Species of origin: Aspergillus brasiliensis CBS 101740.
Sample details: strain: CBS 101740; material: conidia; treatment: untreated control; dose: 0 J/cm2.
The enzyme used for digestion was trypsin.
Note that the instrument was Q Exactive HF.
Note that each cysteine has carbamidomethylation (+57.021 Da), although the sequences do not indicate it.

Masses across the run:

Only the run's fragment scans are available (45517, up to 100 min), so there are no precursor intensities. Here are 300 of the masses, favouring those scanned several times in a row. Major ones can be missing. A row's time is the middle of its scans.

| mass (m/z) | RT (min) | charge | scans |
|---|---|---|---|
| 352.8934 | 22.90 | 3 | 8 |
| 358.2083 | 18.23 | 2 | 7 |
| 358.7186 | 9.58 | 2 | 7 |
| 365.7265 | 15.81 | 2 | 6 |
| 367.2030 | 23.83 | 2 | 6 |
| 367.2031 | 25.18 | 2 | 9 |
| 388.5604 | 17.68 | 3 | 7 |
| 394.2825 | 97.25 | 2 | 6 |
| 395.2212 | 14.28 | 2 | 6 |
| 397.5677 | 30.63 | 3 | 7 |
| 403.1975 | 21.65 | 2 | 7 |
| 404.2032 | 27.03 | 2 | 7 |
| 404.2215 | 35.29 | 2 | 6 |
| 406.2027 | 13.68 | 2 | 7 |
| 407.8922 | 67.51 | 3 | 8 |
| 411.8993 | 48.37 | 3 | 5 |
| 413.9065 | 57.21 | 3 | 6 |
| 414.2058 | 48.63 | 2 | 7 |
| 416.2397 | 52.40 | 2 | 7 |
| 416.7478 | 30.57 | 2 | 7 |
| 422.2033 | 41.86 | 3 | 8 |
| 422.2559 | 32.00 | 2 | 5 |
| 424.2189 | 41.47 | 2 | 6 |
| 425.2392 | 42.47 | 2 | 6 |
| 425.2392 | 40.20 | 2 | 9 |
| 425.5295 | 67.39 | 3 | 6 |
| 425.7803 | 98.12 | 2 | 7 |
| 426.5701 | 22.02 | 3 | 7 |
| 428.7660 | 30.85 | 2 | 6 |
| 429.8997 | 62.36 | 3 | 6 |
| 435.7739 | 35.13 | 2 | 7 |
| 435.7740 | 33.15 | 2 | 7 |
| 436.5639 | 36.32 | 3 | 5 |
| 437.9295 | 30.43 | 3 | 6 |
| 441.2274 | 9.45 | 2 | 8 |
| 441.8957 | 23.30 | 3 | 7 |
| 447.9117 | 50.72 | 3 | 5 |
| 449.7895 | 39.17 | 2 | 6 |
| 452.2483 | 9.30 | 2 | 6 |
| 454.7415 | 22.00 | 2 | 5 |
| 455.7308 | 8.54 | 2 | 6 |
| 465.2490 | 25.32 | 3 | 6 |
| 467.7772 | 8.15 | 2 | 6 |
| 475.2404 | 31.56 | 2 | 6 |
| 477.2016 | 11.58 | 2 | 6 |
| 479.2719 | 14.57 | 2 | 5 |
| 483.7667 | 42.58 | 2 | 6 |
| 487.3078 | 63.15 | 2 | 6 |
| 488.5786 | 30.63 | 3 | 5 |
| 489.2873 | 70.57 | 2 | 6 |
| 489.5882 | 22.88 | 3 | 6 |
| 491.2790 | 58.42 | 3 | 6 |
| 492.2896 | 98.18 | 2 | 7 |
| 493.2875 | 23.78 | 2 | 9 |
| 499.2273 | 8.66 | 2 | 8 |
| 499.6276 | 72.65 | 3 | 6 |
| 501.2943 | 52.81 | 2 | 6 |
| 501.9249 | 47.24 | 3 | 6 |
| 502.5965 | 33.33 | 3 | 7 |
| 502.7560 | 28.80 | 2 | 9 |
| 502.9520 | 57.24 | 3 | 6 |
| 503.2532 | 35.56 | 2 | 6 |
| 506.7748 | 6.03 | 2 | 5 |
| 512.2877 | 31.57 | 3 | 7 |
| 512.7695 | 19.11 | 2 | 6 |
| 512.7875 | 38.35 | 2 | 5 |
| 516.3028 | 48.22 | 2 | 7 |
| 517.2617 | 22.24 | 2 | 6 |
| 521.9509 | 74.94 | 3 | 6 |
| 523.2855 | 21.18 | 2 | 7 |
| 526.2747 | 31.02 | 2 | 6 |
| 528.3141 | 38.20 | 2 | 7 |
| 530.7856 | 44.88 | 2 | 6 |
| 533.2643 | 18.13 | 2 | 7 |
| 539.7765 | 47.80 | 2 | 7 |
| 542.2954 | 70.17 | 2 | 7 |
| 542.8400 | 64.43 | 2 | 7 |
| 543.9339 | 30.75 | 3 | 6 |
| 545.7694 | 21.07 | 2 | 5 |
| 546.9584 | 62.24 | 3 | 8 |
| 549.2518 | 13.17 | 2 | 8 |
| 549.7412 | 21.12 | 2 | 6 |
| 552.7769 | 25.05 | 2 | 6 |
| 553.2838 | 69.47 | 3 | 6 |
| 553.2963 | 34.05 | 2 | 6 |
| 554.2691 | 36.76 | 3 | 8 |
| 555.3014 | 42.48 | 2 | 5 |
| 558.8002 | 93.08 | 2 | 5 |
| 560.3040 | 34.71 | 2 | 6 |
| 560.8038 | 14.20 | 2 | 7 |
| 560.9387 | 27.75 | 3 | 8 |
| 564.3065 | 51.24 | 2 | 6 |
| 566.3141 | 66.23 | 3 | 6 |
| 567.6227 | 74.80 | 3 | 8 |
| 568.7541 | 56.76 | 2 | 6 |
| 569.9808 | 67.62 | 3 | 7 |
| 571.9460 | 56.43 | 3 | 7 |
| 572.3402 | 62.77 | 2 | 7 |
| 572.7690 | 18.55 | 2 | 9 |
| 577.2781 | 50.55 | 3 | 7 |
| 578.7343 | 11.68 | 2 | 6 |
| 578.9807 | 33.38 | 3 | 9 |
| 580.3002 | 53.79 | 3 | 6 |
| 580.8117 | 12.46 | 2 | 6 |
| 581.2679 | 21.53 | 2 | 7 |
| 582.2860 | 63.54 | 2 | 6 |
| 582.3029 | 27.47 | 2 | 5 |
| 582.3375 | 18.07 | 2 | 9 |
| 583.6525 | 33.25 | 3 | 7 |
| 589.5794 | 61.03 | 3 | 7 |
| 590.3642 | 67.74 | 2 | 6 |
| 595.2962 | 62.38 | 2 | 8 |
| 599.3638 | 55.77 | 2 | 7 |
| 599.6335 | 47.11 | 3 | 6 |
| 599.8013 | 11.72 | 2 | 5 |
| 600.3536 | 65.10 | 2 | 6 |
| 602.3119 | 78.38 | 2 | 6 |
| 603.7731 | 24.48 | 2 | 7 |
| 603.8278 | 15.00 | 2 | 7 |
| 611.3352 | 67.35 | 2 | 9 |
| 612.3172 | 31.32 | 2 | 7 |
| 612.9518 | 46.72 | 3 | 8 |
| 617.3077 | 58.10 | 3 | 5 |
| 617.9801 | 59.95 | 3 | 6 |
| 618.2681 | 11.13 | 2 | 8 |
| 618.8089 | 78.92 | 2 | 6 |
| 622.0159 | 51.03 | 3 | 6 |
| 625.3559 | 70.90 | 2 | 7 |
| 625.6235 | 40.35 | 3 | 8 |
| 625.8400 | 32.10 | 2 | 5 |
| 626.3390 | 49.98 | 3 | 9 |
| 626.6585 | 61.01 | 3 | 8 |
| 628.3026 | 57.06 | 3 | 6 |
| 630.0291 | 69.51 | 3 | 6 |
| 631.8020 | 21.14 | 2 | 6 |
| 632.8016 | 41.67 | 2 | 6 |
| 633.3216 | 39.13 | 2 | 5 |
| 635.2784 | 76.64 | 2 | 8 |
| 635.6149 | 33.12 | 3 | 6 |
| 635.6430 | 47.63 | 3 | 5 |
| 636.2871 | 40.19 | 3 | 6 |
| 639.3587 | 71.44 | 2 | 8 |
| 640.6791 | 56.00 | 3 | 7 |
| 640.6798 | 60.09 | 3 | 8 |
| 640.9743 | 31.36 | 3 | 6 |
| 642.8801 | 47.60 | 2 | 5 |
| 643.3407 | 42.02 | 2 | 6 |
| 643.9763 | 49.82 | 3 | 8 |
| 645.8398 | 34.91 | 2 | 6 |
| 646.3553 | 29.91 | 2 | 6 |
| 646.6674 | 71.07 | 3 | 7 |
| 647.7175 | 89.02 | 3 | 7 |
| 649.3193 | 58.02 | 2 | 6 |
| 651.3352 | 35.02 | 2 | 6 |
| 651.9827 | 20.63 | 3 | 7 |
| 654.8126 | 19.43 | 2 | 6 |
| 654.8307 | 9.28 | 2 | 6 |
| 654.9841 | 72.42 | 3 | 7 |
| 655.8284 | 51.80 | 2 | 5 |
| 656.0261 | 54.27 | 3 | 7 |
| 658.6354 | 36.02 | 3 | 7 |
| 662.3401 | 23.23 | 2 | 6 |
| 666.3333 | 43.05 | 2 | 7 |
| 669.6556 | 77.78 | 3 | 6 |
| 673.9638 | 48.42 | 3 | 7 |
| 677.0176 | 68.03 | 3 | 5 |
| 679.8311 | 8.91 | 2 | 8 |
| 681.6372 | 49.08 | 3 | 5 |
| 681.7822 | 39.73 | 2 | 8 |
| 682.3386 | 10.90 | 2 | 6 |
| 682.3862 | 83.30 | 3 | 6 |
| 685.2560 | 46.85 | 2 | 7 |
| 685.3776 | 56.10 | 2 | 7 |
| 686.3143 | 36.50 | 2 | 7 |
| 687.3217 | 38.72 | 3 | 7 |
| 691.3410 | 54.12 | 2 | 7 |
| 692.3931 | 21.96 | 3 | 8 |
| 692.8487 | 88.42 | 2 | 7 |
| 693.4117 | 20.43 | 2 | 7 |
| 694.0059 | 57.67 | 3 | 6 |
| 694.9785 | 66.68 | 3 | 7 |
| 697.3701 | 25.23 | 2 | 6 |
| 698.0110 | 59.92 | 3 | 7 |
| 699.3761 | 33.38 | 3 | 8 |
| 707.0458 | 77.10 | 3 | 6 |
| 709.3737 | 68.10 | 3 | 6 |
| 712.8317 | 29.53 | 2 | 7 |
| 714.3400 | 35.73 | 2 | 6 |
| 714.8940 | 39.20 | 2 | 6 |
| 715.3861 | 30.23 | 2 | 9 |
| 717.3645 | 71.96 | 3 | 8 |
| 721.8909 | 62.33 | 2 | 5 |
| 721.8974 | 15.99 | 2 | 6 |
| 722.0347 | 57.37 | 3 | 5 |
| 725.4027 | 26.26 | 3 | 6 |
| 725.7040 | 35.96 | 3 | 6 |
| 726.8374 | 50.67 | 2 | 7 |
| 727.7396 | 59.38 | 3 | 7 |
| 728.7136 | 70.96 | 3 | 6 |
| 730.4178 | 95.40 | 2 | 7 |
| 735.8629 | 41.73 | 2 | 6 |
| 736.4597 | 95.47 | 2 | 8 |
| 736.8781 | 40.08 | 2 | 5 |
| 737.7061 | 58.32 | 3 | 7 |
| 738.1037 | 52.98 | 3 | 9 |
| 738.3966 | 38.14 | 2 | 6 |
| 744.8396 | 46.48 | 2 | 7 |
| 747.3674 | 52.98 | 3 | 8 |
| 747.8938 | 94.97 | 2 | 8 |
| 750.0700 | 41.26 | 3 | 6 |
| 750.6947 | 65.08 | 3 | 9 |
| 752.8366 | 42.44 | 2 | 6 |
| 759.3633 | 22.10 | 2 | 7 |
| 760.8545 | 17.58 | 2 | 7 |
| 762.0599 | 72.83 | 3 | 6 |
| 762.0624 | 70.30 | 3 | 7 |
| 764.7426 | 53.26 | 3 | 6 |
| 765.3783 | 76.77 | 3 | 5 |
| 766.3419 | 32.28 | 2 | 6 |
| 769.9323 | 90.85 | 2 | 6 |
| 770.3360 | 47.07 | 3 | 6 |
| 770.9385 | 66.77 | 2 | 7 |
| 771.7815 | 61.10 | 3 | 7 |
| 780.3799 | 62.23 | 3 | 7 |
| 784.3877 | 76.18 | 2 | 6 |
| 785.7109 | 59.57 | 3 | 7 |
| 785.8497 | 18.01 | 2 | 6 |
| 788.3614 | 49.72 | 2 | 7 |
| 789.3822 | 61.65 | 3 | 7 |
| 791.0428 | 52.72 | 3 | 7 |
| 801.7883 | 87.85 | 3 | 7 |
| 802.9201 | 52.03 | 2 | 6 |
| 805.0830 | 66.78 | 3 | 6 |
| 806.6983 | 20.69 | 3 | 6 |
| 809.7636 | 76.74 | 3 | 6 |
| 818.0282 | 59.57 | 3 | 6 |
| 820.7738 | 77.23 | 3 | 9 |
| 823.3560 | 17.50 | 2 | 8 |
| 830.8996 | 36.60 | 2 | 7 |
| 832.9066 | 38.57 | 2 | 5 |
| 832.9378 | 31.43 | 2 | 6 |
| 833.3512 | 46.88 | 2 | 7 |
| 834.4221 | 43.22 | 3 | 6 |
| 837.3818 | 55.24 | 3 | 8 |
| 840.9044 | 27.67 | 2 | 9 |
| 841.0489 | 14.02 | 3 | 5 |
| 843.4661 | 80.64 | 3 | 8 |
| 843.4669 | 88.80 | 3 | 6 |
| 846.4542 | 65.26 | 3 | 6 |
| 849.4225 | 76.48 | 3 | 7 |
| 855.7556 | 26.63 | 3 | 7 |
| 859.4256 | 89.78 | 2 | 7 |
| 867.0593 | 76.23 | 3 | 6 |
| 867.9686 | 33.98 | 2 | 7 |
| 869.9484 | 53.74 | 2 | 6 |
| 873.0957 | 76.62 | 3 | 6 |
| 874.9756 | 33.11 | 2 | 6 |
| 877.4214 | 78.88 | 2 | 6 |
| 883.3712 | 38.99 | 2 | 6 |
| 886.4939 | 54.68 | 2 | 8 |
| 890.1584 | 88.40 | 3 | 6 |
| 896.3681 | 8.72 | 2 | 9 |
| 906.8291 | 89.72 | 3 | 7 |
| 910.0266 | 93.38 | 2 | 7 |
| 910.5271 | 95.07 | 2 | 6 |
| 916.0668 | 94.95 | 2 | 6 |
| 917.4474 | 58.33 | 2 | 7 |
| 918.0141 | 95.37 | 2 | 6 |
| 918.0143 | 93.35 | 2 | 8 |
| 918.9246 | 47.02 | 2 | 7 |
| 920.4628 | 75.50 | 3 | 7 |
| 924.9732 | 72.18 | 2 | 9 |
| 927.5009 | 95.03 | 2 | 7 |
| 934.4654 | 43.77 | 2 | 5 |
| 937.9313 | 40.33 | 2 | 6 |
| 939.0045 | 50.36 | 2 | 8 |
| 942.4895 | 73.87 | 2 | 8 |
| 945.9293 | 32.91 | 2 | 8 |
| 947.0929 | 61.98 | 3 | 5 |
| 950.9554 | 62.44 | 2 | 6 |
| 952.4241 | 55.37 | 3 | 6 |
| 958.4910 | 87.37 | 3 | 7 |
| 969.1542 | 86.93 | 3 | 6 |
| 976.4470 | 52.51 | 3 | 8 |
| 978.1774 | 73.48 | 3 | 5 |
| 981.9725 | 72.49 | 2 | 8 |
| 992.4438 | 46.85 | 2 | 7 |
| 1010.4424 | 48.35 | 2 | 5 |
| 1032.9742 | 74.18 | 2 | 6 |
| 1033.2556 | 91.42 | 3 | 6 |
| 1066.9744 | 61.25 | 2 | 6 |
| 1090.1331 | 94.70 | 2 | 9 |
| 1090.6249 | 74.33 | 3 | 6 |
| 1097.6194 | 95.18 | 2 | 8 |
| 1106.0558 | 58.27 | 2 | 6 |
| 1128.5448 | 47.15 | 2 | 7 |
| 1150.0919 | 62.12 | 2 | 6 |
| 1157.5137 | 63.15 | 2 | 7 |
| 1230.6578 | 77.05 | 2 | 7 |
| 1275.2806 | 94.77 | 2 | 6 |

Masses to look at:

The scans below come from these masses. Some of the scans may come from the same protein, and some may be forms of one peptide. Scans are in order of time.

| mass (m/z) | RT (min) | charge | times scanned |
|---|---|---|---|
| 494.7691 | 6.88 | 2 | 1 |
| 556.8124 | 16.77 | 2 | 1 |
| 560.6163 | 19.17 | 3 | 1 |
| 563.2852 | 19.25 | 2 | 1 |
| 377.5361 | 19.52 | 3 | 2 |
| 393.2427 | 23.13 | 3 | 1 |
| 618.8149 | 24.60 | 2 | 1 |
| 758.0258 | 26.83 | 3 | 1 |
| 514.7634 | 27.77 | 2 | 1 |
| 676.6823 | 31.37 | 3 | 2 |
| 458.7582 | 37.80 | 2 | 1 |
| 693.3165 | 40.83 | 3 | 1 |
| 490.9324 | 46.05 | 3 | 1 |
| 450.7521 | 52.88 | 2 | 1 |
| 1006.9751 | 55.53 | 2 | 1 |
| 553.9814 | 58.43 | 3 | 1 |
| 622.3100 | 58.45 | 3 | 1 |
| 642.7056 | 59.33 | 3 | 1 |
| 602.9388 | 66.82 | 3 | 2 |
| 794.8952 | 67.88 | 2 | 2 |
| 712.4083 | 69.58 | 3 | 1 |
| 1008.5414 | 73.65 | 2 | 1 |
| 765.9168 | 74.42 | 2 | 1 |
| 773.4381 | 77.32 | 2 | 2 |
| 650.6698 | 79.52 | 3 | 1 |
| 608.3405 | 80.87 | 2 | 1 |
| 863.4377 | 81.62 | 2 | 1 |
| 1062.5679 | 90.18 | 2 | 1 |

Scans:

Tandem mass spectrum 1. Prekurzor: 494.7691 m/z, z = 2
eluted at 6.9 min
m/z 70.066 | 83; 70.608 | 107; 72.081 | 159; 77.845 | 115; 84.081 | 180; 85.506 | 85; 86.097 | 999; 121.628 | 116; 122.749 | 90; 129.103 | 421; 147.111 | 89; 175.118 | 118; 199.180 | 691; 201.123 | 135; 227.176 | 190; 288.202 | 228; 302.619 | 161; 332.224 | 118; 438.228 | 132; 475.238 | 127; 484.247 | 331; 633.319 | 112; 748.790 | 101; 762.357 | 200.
Peak identities:
ion	m/z
y1	147.111
y3	332.224
y6	633.319
y7	762.357
y8++	438.228
b2	227.176
y1-H2O	129.103
a2	199.180
immonium K-NH3	84.081
immonium L/I	86.097
Assignment: LLEADDGKK 0.99

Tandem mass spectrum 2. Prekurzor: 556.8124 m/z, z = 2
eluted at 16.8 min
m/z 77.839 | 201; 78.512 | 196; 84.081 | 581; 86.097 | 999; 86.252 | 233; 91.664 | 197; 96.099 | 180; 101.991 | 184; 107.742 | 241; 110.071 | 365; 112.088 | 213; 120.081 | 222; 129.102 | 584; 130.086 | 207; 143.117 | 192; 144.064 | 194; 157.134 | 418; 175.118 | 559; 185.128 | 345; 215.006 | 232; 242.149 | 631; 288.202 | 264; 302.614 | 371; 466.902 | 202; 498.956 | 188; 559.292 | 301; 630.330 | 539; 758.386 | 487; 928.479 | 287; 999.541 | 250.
Peak identities:
ion	m/z
y1	175.118
y4	559.292
y5	630.330
y6	758.386
b2	185.128
b3	242.149
a2	157.134
immonium L/I	86.097
immonium R-NH3	112.088
Assignment: IAGLQAQQQR 0.99

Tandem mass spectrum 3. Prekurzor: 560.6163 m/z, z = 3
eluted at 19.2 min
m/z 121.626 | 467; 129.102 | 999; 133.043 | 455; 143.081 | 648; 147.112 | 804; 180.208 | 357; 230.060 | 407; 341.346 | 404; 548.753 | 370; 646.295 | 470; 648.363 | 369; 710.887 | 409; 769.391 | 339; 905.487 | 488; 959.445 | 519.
Peak identities:
ion	m/z
y1	147.112
y9	959.445
y10++	548.753
y15++	769.391
b2	143.081
y1-H2O	129.102
Assignment: AAGASLLHSSDHSDLAK 0.90

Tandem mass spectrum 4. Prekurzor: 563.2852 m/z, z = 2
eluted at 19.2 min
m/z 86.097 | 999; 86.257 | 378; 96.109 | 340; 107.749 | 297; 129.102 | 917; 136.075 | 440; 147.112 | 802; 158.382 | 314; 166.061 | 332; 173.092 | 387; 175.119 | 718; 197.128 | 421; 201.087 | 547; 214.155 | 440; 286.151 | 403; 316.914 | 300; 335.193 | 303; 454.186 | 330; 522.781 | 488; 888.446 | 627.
Peak identities: no ion series assigned
Assignment: unidentified

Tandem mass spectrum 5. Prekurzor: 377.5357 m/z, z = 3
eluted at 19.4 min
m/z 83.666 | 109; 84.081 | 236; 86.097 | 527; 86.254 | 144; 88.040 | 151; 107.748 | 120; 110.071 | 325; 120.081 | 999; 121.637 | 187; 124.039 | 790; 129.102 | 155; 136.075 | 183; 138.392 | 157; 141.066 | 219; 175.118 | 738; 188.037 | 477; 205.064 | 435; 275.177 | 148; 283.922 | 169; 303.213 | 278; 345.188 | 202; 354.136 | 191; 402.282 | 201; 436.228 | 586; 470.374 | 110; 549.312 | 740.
Peak identities:
ion	m/z
y1	175.118
y2	303.213
y3	402.282
y4++	275.177
b3	354.136
immonium K-NH3	84.081
immonium L/I	86.097
immonium D	88.040
immonium H	110.071
immonium F	120.081
Assignment: HSELDFVKR 0.95

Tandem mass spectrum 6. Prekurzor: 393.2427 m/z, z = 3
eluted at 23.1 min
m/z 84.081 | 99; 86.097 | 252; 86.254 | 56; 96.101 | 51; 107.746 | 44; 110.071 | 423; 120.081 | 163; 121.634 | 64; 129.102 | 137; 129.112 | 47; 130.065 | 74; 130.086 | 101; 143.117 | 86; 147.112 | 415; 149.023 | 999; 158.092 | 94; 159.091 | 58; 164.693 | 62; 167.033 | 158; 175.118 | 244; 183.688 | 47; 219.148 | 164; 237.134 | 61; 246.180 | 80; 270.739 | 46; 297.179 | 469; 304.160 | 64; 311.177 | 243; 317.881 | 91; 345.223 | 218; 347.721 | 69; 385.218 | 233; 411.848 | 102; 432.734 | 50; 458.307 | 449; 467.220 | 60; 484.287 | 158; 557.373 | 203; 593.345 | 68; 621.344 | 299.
Peak identities:
ion	m/z
y1	175.118
y3	345.223
y4	458.307
y5	557.373
y6++	347.721
b3	385.218
b4	484.287
b5	621.344
b5++	311.177
y1-NH3	158.092
int(VH)	237.134
immonium L/I	86.097
immonium H	110.071
immonium R	129.112
Assignment: IRDVHVIGIR 0.99

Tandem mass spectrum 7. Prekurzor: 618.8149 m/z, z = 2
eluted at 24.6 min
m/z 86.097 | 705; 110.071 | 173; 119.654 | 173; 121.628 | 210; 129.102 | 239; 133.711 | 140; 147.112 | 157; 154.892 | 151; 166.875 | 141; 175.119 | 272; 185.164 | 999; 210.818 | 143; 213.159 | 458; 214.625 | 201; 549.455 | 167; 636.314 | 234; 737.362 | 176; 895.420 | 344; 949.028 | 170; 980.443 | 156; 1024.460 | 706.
Peak identities:
ion	m/z
y1	175.119
y5	636.314
y6	737.362
y8	895.420
y9	1024.460
b2	213.159
a2	185.164
immonium L/I	86.097
Assignment: IVEGTTGEQFR 0.99

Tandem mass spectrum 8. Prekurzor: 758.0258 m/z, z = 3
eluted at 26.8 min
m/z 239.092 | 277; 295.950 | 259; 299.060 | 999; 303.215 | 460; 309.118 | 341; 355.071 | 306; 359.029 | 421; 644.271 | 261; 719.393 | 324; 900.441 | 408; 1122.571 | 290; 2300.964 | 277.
Peak identities:
ion	m/z
y2	303.215
y6	719.393
y10	1122.571
Assignment: ESQEPVSTEYSTSQSTLDKR 0.60

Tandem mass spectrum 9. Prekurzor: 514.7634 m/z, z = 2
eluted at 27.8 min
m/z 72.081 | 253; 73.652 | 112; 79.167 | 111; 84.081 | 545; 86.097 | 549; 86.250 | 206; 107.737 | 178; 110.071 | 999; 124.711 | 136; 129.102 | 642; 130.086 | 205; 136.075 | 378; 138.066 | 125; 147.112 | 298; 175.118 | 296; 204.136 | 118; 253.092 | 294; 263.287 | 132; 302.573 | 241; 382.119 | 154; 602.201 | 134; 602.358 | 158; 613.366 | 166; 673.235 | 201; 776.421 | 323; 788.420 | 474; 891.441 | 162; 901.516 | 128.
Peak identities:
ion	m/z
y1	175.118
y5	613.366
y6	776.421
y7	891.441
b2	253.092
immonium L/I	86.097
immonium H	110.071
immonium Y	136.075
Assignment: HDYPLIDR 0.70

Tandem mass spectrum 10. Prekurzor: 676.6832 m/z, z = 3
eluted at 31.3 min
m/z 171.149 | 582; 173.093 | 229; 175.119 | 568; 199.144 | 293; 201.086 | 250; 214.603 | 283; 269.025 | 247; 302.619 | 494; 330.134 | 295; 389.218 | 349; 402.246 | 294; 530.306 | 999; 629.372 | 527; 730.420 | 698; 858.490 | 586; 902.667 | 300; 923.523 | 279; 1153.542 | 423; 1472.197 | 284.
Peak identities:
ion	m/z
y1	175.119
y3	402.246
y4	530.306
y5	629.372
y6	730.420
y7	858.490
b11-NH3	1153.542
int(AE-CO)	173.093
int(AE)	201.086
Assignment: LKAEAEEAAEQQTVQLNR 0.90

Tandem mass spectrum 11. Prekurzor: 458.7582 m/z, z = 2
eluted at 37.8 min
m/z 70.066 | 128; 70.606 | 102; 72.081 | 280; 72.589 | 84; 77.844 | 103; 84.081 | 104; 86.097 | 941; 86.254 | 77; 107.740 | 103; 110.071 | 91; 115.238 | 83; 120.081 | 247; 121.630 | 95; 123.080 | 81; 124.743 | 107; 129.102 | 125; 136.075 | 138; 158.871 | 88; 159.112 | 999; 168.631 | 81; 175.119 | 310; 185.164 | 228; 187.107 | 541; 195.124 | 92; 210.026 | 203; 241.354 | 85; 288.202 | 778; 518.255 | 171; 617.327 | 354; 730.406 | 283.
Peak identities:
ion	m/z
y1	175.119
y2	288.202
y4	518.255
y5	617.327
y6	730.406
b2	187.107
a2	159.112
immonium V	72.081
immonium L/I	86.097
Assignment: SVLVDDIR 0.99

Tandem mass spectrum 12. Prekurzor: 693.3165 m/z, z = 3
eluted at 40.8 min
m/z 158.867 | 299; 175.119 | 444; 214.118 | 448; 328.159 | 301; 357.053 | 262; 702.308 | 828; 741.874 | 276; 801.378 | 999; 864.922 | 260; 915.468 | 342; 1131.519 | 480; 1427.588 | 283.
Peak identities:
ion	m/z
y1	175.119
y6	702.308
y7	801.378
y10	1131.519
b2	214.118
b3	328.159
Assignment: VNNDAATNFGCIVSDSHTR 0.90

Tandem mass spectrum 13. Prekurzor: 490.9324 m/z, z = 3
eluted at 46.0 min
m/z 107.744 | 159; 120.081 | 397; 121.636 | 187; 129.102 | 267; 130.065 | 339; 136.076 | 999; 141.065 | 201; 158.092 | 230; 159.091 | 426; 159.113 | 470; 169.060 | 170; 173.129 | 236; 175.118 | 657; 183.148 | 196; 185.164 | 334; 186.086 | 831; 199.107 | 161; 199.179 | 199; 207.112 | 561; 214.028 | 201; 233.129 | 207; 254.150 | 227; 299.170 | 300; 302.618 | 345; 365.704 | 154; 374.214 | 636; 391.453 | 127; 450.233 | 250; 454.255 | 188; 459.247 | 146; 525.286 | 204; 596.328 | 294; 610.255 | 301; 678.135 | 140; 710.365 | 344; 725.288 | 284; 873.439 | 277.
Peak identities:
ion	m/z
y1	175.118
y4	454.255
y5	525.286
y6	596.328
y7	710.365
b2	186.086
b3	299.170
b2-NH3	169.060
a2	158.092
immonium Y	136.076
Assignment: ANLLSVYNAAAHAR 0.99

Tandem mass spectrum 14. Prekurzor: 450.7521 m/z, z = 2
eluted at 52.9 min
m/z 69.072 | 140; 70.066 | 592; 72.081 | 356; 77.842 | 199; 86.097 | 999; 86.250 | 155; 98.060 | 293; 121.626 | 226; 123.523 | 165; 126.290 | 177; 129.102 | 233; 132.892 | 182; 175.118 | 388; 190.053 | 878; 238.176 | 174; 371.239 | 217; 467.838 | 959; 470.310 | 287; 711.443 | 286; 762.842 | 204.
Peak identities:
ion	m/z
y1	175.118
y3	371.239
y4	470.310
y6	711.443
b1	190.053
immonium P	70.066
immonium V	72.081
immonium L/I	86.097
Assignment: [Acetyl]-M[Oxidation]LQVPVR 0.99

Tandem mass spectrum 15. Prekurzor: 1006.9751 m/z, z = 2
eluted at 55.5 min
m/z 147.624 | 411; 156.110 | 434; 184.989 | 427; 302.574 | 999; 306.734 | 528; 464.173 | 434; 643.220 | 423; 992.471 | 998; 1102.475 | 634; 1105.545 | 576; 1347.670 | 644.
Peak identities:
ion	m/z
y9	992.471
y10	1105.545
y13	1347.670
Assignment: AISYACGNAIVCDDLATAK 0.60

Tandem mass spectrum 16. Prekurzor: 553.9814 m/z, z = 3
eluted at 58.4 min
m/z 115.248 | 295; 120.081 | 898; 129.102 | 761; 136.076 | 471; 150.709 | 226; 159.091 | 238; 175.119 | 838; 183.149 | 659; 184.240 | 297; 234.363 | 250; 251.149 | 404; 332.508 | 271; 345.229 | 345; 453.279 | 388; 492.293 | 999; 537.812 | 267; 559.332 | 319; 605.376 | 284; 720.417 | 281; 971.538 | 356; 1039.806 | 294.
Peak identities:
ion	m/z
y1	175.119
y3	345.229
y4	492.293
y5	605.376
b5	453.279
immonium F	120.081
Assignment: KGGPLTVTDANLFLGR as its M+1 isotope 0.85

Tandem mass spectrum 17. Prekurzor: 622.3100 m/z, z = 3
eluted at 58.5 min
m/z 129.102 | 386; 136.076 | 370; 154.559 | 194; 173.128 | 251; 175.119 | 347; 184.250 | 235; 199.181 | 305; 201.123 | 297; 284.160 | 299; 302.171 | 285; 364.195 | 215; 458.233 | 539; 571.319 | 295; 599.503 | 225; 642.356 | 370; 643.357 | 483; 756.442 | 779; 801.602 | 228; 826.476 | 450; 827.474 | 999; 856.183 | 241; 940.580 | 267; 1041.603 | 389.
Peak identities: no ion series assigned
Assignment: unidentified
Several fragments fit a peptide of similar m/z: LSTIALALGPER (2+), giving y1 175.119, b2 201.123, b3 302.171, y4 458.233, y5 571.319, y6 642.356, y8 826.476

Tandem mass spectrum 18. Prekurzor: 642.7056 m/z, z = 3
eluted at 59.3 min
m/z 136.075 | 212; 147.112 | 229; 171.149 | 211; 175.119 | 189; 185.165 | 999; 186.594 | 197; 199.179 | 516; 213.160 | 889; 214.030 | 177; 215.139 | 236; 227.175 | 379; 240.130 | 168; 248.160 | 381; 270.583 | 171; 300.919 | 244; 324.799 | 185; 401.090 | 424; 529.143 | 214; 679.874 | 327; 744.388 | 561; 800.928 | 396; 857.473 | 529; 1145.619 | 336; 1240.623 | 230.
Peak identities:
ion	m/z
y1	147.112
y2	248.160
y10	1145.619
y12++	679.874
y13++	744.388
y14++	800.928
y15++	857.473
b2	213.160
a2	185.165
int(LL-CO)	199.179
int(LT)	215.139
int(LL)	227.175
Assignment: VLLLENVNQTGRDILTK 0.90

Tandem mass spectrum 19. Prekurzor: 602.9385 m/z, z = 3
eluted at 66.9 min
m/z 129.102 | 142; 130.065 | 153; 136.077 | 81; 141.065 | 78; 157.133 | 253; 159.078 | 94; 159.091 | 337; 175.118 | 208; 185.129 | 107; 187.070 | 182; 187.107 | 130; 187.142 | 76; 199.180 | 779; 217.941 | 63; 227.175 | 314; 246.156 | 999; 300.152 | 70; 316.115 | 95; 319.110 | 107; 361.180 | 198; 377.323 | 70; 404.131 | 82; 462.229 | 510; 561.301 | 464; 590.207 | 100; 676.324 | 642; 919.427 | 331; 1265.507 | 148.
Peak identities: no ion series assigned
Assignment: no peptide assigned

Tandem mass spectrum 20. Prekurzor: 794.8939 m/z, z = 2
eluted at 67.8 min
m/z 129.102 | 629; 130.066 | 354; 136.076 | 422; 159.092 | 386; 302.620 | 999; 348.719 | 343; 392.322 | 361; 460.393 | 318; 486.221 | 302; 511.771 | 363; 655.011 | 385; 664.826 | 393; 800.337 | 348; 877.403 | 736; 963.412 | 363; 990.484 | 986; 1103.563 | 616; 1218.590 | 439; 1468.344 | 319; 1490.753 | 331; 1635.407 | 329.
Peak identities:
ion	m/z
y8	877.403
y9	990.484
y10	1103.563
y11	1218.590
b4	486.221
y12-H2O++	664.826
Assignment: LEQDILSDLADSNR 0.90

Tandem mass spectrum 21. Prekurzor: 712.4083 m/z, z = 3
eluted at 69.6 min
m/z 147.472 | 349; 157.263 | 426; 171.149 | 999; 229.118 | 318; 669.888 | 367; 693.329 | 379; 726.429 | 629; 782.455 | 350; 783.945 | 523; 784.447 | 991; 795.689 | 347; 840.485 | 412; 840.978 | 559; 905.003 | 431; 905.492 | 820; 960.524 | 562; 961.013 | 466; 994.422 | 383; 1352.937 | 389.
Peak identities:
ion	m/z
y11++	669.888
y12++	726.429
y13++	783.945
y14++	840.485
y15++	905.003
y16-NH3++	960.524
a2	171.149
int(LD)	229.118
y13++ isotope	784.447
Assignment: VVQELDIEEVRPVLQQLK 0.90

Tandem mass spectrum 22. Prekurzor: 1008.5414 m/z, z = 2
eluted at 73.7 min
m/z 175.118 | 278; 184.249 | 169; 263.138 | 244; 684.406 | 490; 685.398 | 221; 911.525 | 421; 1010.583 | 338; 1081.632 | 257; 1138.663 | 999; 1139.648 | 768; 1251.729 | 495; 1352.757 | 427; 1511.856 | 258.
Peak identities:
ion	m/z
y1	175.118
y6	684.406
y8	911.525
y9	1010.583
y10	1081.632
y11	1138.663
y12	1251.729
b2	263.138
Assignment: YVNEGTTLGAVNLPEVALR 0.90

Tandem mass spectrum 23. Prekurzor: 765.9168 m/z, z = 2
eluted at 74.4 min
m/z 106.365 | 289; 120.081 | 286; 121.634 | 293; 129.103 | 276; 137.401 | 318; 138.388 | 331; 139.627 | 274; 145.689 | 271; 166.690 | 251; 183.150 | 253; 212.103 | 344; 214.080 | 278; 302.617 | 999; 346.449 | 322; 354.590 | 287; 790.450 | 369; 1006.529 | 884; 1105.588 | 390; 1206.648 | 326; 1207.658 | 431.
Peak identities:
ion	m/z
y7	790.450
y9	1006.529
y10	1105.588
y11	1206.648
b3	212.103
immonium F	120.081
y11 isotope	1207.658
Assignment: GGPLTVTDANLFLGR 0.90

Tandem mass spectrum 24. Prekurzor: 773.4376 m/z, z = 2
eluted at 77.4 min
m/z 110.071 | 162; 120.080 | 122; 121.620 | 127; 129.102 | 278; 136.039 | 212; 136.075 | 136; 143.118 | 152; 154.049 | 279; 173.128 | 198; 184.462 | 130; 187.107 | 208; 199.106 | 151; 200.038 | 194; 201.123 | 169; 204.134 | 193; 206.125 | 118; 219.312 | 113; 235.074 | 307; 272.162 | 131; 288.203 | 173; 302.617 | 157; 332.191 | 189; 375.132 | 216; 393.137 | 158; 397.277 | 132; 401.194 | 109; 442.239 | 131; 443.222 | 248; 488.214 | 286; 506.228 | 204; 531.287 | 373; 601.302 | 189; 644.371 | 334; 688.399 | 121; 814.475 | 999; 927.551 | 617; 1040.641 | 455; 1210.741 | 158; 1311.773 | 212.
Peak identities: no ion series assigned
Assignment: not identified

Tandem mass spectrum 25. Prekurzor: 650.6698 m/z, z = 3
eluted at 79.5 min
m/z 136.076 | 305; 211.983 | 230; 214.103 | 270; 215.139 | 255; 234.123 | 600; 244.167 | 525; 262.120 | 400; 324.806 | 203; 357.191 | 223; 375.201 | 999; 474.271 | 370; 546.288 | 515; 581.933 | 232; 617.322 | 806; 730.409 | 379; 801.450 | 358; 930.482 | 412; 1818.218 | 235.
Peak identities:
ion	m/z
y2	244.167
y5	546.288
y6	617.322
y7	730.409
y8	801.450
y9	930.482
b2	262.120
b3	375.201
b4	474.271
b3-H2O	357.191
a2	234.123
Assignment: NFLVFQGDVEAIASQSPK 0.99

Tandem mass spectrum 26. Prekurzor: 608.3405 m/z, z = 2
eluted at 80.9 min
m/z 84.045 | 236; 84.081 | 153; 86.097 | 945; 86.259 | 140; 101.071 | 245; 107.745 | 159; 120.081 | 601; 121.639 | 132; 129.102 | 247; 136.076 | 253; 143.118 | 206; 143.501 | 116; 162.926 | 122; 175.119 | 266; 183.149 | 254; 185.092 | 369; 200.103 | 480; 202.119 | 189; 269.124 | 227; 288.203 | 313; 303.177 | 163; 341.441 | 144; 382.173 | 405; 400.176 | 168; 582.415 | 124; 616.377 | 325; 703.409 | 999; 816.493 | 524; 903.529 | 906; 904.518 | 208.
Peak identities:
ion	m/z
y1	175.119
y2	303.177
y5	616.377
y6	703.409
y7	816.493
y8	903.529
b2	185.092
b4-H2O	382.173
int(AQ)	200.103
immonium Q-NH3	84.045
immonium L/I	86.097
immonium Q	101.071
Assignment: [Acetyl]-AAQSLSSLLQR 0.99

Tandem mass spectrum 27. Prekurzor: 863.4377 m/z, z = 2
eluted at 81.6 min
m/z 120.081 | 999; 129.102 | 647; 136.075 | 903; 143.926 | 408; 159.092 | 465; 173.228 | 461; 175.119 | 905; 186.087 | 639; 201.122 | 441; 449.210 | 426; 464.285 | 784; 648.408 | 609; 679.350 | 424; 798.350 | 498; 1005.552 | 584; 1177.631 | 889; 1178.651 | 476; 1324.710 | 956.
Peak identities:
ion	m/z
y4	464.285
y6	648.408
y9	1005.552
y11	1177.631
y12	1324.710
b2	186.087
y1-H2O	129.102
immonium F	120.081
Assignment: GQSEFTAEEVALGFLK 0.90

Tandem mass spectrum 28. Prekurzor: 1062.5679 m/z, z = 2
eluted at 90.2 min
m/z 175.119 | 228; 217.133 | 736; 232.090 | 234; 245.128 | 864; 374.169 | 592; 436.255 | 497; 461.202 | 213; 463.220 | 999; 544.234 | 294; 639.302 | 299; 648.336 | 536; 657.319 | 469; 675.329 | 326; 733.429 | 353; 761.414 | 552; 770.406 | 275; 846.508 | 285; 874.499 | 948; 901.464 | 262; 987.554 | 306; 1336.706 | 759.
Peak identities:
ion	m/z
y4	463.220
y8	901.464
y13	1336.706
b3	232.090
b5	461.202
b7	675.329
b6-H2O	544.234
b7-H2O	657.319
b8-H2O	770.406
int(PFE)	374.169
int(PAGPL)	436.255
Assignment: SGSTQTIIPAGPLPDILPFEA 0.90

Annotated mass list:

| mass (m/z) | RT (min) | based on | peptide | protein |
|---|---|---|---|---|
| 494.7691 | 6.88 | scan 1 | LLEADDGKK | Structural maintenance of chromosomes protein (A0A1L9UVQ4) |
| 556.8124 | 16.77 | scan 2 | IAGLQAQQQR | Structural maintenance of chromosomes protein (A0A1L9UVQ4) |
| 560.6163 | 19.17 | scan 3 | AAGASLLHSSDHSDLAK | Signal recognition particle subunit SRP72 (A0A1L9UGV9) |
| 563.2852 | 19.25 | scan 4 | not assigned | - |
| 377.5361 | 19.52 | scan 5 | HSELDFVKR | Structural maintenance of chromosomes protein (A0A1L9UVQ4) |
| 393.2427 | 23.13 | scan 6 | IRDVHVIGIR | Phosphoglycerate dehydrogenase (A0A1L9UB71) |
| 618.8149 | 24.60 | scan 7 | IVEGTTGEQFR | Hydantoinase B/oxoprolinase domain-containing protein (A0A1L9UNB9) |
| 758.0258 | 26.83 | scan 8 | ESQEPVSTEYSTSQSTLDKR (uncertain) | Hydantoinase B/oxoprolinase domain-containing protein (A0A1L9UNB9), if the peptide is right |
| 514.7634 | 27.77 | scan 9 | HDYPLIDR (uncertain) | GST C-terminal domain-containing protein (A0A1L9U7E3), if the peptide is right |
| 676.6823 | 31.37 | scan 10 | LKAEAEEAAEQQTVQLNR | Structural maintenance of chromosomes protein (A0A1L9UVQ4) |
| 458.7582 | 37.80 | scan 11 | SVLVDDIR | Hydantoinase B/oxoprolinase domain-containing protein (A0A1L9UNB9) |
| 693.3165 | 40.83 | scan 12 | VNNDAATNFGCIVSDSHTR | Mannose-1-phosphate guanyltransferase (A0A1L9V148) |
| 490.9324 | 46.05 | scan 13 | ANLLSVYNAAAHAR | Signal recognition particle subunit SRP72 (A0A1L9UGV9) |
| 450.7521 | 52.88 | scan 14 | [Acetyl]-M[Oxidation]LQVPVR | Mannose-1-phosphate guanyltransferase (A0A1L9V148) |
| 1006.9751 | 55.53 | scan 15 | AISYACGNAIVCDDLATAK (uncertain) | Structural maintenance of chromosomes protein (A0A1L9UVQ4), if the peptide is right |
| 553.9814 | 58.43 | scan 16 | KGGPLTVTDANLFLGR as its M+1 isotope | Hydantoinase B/oxoprolinase domain-containing protein (A0A1L9UNB9) |
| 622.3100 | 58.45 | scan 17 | not assigned | - |
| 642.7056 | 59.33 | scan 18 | VLLLENVNQTGRDILTK | Phosphoglycerate dehydrogenase (A0A1L9UB71) |
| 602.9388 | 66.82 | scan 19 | not assigned | - |
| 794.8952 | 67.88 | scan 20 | LEQDILSDLADSNR | Mannose-1-phosphate guanyltransferase (A0A1L9V148) |
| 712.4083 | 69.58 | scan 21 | VVQELDIEEVRPVLQQLK | Hydantoinase B/oxoprolinase domain-containing protein (A0A1L9UNB9) |
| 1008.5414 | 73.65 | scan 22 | YVNEGTTLGAVNLPEVALR | Phosphoglycerate dehydrogenase (A0A1L9UB71) |
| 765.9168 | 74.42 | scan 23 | GGPLTVTDANLFLGR | Hydantoinase B/oxoprolinase domain-containing protein (A0A1L9UNB9) |
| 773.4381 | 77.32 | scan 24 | not assigned | - |
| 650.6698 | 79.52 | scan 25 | NFLVFQGDVEAIASQSPK | Structural maintenance of chromosomes protein (A0A1L9UVQ4) |
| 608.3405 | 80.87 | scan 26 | [Acetyl]-AAQSLSSLLQR | Signal recognition particle subunit SRP72 (A0A1L9UGV9) |
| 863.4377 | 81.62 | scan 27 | GQSEFTAEEVALGFLK | Hydantoinase B/oxoprolinase domain-containing protein (A0A1L9UNB9) |
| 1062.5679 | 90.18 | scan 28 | SGSTQTIIPAGPLPDILPFEA | GST C-terminal domain-containing protein (A0A1L9U7E3) |

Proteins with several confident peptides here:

- Scans 1, 2, 5, 10 and 25: 5 peptides of Structural maintenance of chromosomes protein (ASPBRDRAFT_51403, A0A1L9UVQ4). These scans cover residues 170-187, 209-226, 520-528, 764-772 and 868-877 of its 1263 residues. Scan 15 may belong here too.
- Scans 3, 13 and 26: 3 peptides of Signal recognition particle subunit SRP72 (ASPBRDRAFT_594660, A0A1L9UGV9). These scans cover residues 2-12, 336-349 and 460-476 of its 653 residues.
- Scans 6, 18 and 22: 3 peptides of Phosphoglycerate dehydrogenase (ASPBRDRAFT_184765, A0A1L9UB71). These scans cover residues 67-83, 104-113 and 375-393 of its 490 residues.
- Scans 7, 11, 16, 21, 23 and 27: 6 peptides of Hydantoinase B/oxoprolinase domain-containing protein (ASPBRDRAFT_173442, A0A1L9UNB9). These scans cover residues 156-184, 391-406, 448-463 and 622-629 of its 1279 residues. Scan 8 may belong here too.
- Scans 12, 14 and 20: 3 peptides of Mannose-1-phosphate guanyltransferase (ASPBRDRAFT_244258, A0A1L9V148). These scans cover residues 1-7, 157-175 and 249-262 of its 437 residues.